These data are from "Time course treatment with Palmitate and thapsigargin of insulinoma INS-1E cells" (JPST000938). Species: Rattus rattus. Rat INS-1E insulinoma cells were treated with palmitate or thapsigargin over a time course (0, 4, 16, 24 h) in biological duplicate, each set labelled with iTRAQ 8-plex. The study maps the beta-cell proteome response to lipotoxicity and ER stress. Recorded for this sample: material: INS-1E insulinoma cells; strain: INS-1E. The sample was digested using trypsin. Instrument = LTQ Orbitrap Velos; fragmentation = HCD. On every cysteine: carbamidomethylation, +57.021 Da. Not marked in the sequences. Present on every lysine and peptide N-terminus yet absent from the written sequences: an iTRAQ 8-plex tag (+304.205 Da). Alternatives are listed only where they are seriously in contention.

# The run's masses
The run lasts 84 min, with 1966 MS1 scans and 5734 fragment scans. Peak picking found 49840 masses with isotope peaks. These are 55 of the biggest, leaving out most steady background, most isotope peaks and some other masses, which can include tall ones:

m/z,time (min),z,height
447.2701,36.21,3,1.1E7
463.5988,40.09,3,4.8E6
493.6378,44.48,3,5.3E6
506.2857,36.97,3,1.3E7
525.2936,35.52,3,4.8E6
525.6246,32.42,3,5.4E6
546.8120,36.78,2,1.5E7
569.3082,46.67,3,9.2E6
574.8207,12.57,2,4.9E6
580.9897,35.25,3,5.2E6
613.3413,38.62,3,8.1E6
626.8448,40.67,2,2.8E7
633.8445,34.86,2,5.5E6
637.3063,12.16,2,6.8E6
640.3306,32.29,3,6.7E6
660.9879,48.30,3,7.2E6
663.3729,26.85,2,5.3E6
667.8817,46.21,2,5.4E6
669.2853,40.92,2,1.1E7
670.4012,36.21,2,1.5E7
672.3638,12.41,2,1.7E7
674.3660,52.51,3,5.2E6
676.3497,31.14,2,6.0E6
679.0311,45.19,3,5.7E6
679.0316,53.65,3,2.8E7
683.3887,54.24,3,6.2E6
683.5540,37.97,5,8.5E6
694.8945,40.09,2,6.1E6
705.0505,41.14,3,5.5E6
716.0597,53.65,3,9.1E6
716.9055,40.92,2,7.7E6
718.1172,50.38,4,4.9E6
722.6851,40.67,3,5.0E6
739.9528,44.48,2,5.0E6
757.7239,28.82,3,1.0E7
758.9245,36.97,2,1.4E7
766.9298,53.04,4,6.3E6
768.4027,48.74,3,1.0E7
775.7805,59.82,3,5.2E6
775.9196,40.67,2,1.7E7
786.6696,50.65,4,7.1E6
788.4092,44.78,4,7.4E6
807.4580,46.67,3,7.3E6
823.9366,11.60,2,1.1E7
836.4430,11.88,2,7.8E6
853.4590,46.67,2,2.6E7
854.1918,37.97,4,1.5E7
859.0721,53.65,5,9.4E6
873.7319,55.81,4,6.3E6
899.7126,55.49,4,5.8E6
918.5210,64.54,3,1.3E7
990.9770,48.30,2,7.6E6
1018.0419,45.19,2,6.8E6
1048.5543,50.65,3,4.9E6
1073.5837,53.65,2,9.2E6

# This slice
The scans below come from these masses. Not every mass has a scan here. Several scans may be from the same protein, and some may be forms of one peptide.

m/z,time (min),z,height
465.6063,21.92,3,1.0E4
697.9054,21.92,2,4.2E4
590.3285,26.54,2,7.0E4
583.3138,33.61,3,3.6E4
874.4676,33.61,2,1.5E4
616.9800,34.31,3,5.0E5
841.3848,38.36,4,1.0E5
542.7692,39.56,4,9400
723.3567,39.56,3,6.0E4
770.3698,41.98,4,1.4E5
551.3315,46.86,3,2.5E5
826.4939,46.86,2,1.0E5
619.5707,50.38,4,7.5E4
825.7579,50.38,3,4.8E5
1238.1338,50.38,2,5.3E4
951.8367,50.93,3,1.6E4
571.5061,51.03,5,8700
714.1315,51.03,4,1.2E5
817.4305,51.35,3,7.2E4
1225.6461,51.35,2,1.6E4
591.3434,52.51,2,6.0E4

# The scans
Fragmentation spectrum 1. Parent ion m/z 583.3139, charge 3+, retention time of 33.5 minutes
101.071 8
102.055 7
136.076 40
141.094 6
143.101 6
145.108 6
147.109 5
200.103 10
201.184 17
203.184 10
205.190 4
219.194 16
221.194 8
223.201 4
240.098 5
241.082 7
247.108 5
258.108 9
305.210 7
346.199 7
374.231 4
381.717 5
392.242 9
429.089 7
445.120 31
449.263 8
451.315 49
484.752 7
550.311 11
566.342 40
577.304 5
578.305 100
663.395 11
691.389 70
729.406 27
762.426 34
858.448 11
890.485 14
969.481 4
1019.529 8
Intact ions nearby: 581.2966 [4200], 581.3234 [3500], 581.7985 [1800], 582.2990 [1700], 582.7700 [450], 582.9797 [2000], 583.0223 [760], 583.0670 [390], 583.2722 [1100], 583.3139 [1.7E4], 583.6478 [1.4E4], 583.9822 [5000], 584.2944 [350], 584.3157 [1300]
Interpreted peaks: imm(Q) 101.071 | imm(E) 102.055 | imm(Y) 136.076 | internal-AQ 200.103 | internal-QE-H2O 240.098 | internal-QE 258.108 | tag ion 305.210 | b1+ 392.242 | b2+ 449.263 | y1+ 451.315 | y5-H2O++ 484.752 | a3+ 550.311 | y2+ 566.342 | prec-H2O+++ 577.304 | b3+ 578.305 | a4+ 663.395 | b4+ 691.389 | y3+ 729.406 | b5+ 762.426 | y4+ 858.448 | b6+ 890.485 | y5-NH3+ 969.481 | b7+ 1019.529
Plausible peptides:
1) SGELAQEYDK - firm, 99%

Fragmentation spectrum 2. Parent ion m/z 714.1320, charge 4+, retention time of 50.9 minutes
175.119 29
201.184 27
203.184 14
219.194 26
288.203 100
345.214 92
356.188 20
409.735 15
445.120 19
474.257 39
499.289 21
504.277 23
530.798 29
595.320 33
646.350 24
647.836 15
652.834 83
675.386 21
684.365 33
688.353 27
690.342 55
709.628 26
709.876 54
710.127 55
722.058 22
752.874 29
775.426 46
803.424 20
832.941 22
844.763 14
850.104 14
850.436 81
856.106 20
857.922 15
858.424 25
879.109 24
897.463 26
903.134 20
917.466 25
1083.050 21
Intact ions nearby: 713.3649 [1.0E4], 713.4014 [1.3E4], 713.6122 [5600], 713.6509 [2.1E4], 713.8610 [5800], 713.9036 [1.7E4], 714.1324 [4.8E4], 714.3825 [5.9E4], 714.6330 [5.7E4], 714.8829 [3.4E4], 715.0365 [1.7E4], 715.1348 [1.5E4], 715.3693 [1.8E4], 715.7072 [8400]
Interpreted peaks: y1+ 175.119 | y2+ 288.203 | b3++ 345.214 | b4++ 409.735 | b5++ 474.257 | y4+ 504.277 | b6++ 530.798 | b7++ 595.320 | b11+++ 646.350 | b8++ 652.834 | y9++ 675.386 | b12+++ 684.365 | b9++ 688.353 | y6+ 690.342 | prec-H2O++++ 709.628 | prec-NH3++++ 709.876 | prec-NH3++++ 13C 710.127 | b13+++ 722.058 | b10++ 752.874 | y11++ 775.426 | y7+ 803.424 | y12++ 832.941 | b17+++ 856.106 | y13++ 897.463 | y8+ 917.466 | y16++ 1083.050
Plausible peptides:
1) RLDEELEDAEKNLGESEIR - firm, 99%

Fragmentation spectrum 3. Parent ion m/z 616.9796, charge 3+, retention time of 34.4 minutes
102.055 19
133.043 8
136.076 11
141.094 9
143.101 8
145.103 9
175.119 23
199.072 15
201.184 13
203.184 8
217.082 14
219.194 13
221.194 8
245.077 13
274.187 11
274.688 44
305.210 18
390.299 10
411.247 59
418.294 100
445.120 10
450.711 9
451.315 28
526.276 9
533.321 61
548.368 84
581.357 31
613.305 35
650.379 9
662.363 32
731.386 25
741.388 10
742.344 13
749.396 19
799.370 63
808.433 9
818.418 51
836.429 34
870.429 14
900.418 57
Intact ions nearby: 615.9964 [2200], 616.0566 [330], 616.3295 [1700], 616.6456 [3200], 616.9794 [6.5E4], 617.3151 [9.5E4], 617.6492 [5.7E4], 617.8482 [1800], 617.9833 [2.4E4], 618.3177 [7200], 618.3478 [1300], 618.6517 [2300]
Interpreted peaks: imm(E) 102.055 | y1+ 175.119 | internal-ES-H2O 199.072 | internal-ES 217.082 | internal-DE 245.077 | y2+ 274.187 | tag ion 305.210 | a1+ 390.299 | y3+ 411.247 | b1+ 418.294 | y8++ 450.711 | y4+ 526.276 | b2+ 533.321 | y5+ 613.305 | b3+ 662.363 | b4-H2O+ 731.386 | y6+ 742.344 | b4+ 749.396 | y7+ 799.370 | a5+ 808.433 | b5-H2O+ 818.418 | b5+ 836.429 | y8+ 900.418
Plausible peptides:
1) IDESSLTGESDHVR - firm, 99%

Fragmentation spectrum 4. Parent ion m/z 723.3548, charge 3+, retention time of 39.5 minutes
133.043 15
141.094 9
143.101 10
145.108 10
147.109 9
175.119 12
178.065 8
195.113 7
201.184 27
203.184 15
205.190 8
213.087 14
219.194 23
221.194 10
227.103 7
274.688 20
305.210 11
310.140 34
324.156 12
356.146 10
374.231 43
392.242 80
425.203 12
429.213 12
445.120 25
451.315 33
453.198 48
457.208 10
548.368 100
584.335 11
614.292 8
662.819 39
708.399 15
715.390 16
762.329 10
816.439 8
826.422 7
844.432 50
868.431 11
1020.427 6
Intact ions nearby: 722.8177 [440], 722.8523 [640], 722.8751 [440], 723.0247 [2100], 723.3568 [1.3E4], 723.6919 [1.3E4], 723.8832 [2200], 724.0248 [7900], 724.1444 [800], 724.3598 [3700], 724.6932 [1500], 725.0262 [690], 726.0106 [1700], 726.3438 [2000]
Interpreted peaks: imm(C(cam)) 133.043 | internal-PP 195.113 | internal-PD 213.087 | internal-PE 227.103 | y2++ 274.688 | tag ion 305.210 | internal-PPD 310.140 | internal-PPE 324.156 | internal-PEE 356.146 | b1+ 392.242 | y1+ 451.315 | internal-PPEE 453.198 | internal-PPDF 457.208 | y2+ 548.368 | y7++ 614.292 | y8++ 662.819 | y3+ 708.399 | b4+ 715.390 | a5+ 816.439 | b5-H2O+ 826.422 | b5+ 844.432 | y4+ 868.431
Plausible peptides:
1) SPPEEPPDFCCPK - firm, 99%

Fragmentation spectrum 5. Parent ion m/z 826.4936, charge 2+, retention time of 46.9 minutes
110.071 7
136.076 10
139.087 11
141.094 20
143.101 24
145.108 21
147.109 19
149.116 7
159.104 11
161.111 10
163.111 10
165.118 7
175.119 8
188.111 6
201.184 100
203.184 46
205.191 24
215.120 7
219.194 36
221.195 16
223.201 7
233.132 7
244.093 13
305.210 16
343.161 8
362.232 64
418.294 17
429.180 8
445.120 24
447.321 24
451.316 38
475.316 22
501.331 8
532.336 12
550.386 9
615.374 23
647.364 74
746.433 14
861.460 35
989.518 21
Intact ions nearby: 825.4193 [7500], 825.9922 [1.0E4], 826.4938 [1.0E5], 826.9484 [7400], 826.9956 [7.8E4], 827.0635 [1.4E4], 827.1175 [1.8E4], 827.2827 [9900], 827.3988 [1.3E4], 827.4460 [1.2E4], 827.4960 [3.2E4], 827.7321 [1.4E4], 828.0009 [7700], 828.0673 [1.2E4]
Interpreted peaks: tag ion 305.210 | internal-VDQ 343.161 | b1+ 362.232 | a2+ 447.321 | y1+ 451.316 | b2+ 475.316 | b3+ 532.336 | y2+ 550.386 | b4+ 647.364 | b5+ 746.433 | b6+ 861.460 | b7+ 989.518
Plausible peptides:
1) GLGDVDQLVK - firm, 99%

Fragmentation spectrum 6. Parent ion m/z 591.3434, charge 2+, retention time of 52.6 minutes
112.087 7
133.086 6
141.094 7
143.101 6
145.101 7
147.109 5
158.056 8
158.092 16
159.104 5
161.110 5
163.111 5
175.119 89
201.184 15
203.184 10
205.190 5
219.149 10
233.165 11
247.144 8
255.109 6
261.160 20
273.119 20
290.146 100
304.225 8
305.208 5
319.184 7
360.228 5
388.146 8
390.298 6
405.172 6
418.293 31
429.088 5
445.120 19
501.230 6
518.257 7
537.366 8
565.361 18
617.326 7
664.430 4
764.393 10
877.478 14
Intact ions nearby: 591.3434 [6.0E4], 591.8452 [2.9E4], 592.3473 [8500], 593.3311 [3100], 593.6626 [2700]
Interpreted peaks: imm(R-NH3) 112.087 | y1-NH3+ 158.092 | y1+ 175.119 | internal-FV-CO 219.149 | internal-FV 247.144 | y2-NH3+ 273.119 | y2+ 290.146 | tag ion 305.208 | internal-FVL 360.228 | y3-NH3+ 388.146 | a1+ 390.298 | y3+ 405.172 | b1+ 418.293 | y4-NH3+ 501.230 | y4+ 518.257 | a2+ 537.366 | b2+ 565.361 | y5+ 617.326 | b3+ 664.430 | y6+ 764.393
Plausible peptides:
1) LFVLDDR - firm, 99%

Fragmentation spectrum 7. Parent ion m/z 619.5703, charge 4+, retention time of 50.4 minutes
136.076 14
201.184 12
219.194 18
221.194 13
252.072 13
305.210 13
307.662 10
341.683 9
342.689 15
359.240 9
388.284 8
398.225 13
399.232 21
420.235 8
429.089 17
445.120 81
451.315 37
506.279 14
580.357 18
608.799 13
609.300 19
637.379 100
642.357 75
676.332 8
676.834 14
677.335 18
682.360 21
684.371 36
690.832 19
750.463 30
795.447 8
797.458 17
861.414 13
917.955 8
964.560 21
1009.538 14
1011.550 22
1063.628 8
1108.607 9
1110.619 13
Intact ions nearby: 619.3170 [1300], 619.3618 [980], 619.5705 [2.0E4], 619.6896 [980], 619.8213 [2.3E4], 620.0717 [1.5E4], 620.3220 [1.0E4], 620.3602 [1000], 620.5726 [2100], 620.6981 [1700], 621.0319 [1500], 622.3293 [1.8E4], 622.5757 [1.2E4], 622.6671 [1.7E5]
Interpreted peaks: imm(Y) 136.076 | tag ion 305.210 | b3++ 307.662 | y3+ 359.240 | b1+ 420.235 | b9++ 608.799 | b9++ 13C 609.300 | y6+ 642.357
Plausible peptides:
1) DGHLLM[Oxidation]DGGYINNLPADIAR - good, 90%

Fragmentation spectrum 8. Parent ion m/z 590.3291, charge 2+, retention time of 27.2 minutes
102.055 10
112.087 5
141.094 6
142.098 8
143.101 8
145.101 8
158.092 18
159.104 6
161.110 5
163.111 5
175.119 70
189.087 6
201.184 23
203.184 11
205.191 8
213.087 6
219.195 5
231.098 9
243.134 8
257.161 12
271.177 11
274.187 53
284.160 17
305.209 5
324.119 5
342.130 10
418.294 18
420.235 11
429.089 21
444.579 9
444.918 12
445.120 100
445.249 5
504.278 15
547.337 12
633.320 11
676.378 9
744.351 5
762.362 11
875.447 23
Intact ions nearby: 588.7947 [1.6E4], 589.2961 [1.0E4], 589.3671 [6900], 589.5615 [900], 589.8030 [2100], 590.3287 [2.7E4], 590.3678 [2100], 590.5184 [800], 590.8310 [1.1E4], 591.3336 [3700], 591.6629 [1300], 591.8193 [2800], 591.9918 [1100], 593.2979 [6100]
Interpreted peaks: imm(E) 102.055 | imm(R-NH3) 112.087 | y1-NH3+ 158.092 | y1+ 175.119 | y2-NH3+ 257.161 | y2+ 274.187 | tag ion 305.209 | b1+ 418.294 | y4+ 504.278 | b2+ 547.337 | y5+ 633.320 | b3+ 676.378 | y6-H2O+ 744.351 | y6+ 762.362
Plausible peptides:
1) LEETEVR - firm, 99%

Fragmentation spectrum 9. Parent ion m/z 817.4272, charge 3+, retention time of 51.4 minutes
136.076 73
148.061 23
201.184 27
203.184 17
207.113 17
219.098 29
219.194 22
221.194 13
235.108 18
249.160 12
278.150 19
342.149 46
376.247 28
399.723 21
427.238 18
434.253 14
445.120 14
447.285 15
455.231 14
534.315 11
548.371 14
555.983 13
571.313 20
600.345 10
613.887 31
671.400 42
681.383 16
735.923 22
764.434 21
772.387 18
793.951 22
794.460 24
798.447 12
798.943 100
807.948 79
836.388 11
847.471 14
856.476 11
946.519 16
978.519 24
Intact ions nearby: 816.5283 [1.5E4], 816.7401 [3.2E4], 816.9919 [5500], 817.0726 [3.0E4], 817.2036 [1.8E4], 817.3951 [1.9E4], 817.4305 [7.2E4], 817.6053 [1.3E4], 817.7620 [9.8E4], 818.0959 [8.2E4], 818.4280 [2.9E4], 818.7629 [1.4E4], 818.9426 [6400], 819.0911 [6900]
Interpreted peaks: imm(Y) 136.076 | y1+ 148.061 | internal-SF-CO 207.113 | y2+ 219.098 | internal-SF 235.108 | internal-PPM[Oxidation] 342.149 | b1+ 376.247 | b2+ 447.285 | internal-PPM[Oxidation]L 455.231 | b3+ 534.315 | b6++ 613.887 | b7++ 671.400 | b4+ 681.383 | b8++ 735.923 | b9++ 764.434 | y7-CH4SO+ 772.387 | b5+ 794.460 | b10-H2O++ 798.943 | b10++ 807.948 | y7+ 836.388 | b11-H2O++ 847.471 | b11++ 856.476 | b13++ 978.519
Plausible peptides:
1) AASFLKDEGSPPM[Oxidation]LYAE - firm, 99%

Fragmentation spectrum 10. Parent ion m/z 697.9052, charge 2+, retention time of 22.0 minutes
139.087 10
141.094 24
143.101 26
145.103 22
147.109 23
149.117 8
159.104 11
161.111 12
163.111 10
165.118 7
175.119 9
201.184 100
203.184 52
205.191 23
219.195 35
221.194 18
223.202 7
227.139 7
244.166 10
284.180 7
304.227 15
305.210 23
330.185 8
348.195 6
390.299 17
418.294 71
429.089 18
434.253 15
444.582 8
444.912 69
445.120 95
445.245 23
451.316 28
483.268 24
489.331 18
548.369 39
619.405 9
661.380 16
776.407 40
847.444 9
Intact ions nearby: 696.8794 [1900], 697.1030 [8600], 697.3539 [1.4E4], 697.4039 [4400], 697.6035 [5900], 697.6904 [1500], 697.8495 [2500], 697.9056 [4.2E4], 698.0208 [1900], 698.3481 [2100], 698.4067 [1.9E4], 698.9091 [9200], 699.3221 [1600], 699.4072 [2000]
Interpreted peaks: tag ion 305.210 | a1+ 390.299 | b1+ 418.294 | y1+ 451.316 | b2+ 489.331 | y2+ 548.369 | y3+ 619.405 | b4+ 661.380 | b5+ 776.407 | b6+ 847.444
Plausible peptides:
1) LAGDDAPK - firm, 99%

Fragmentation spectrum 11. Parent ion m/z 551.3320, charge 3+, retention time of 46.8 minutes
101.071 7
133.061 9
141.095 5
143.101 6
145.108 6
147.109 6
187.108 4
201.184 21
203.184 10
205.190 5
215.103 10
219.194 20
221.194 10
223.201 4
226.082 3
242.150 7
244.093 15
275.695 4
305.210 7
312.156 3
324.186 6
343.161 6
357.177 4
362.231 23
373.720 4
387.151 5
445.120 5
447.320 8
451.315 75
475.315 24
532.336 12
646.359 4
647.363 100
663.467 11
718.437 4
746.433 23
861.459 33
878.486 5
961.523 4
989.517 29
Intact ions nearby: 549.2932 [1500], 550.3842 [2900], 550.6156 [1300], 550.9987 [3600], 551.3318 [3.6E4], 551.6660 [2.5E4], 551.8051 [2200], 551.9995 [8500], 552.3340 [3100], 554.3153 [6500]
The same neutral mass as scan 5, in a different charge state and at about the same time. Shared peaks include that scan's b1+, b2+, b3+, b4+, b5+, b6+, b7+ and y1+.
Interpreted peaks: imm(Q) 101.071 | internal-DV-CO 187.108 | internal-DV 215.103 | internal-QL 242.150 | internal-DQ 244.093 | y2++ 275.695 | tag ion 305.210 | internal-VDQ 343.161 | internal-DQL 357.177 | b1+ 362.231 | internal-GDVD 387.151 | a2+ 447.320 | y1+ 451.315 | b2+ 475.315 | b3+ 532.336 | b4+ 647.363 | y3+ 663.467 | a5+ 718.437 | b5+ 746.433 | b6+ 861.459 | a7+ 961.523 | b7+ 989.517
Plausible peptides:
1) GLGDVDQLVK - firm, 99%

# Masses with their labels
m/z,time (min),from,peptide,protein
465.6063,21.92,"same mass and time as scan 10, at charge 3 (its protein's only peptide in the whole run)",LAGDDAPK,Chd9 (rests on one peptide)
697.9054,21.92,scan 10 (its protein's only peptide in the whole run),LAGDDAPK,Chd9 (rests on one peptide)
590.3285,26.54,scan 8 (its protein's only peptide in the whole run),LEETEVR,Ccar2 (rests on one peptide)
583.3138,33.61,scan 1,SGELAQEYDK,Smc1a
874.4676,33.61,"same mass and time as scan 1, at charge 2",SGELAQEYDK,Smc1a
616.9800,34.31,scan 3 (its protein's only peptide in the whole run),IDESSLTGESDHVR,Atp2b3 (rests on one peptide)
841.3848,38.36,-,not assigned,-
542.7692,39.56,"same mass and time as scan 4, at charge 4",SPPEEPPDFCCPK,Ikbkg
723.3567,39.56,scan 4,SPPEEPPDFCCPK,Ikbkg
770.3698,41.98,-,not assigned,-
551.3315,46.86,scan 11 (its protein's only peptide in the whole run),GLGDVDQLVK,Lpl (rests on one peptide)
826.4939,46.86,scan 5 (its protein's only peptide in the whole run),GLGDVDQLVK,Lpl (rests on one peptide)
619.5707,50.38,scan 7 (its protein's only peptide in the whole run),DGHLLM[Oxidation]DGGYINNLPADIAR,Pnpla6 (rests on one peptide)
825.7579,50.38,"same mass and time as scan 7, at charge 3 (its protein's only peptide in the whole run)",DGHLLM[Oxidation]DGGYINNLPADIAR,Pnpla6 (rests on one peptide)
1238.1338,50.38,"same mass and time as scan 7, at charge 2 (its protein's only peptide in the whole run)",DGHLLM[Oxidation]DGGYINNLPADIAR,Pnpla6 (rests on one peptide)
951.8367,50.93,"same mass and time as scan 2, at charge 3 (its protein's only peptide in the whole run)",RLDEELEDAEKNLGESEIR,Psmd6 (rests on one peptide)
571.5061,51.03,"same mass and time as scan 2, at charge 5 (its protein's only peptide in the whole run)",RLDEELEDAEKNLGESEIR,Psmd6 (rests on one peptide)
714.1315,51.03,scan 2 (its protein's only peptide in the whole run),RLDEELEDAEKNLGESEIR,Psmd6 (rests on one peptide)
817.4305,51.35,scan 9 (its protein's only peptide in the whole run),AASFLKDEGSPPM[Oxidation]LYAE,Riok3 (rests on one peptide)
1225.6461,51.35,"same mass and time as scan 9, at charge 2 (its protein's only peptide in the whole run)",AASFLKDEGSPPM[Oxidation]LYAE,Riok3 (rests on one peptide)
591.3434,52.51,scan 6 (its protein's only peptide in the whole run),LFVLDDR,Atat1 (rests on one peptide)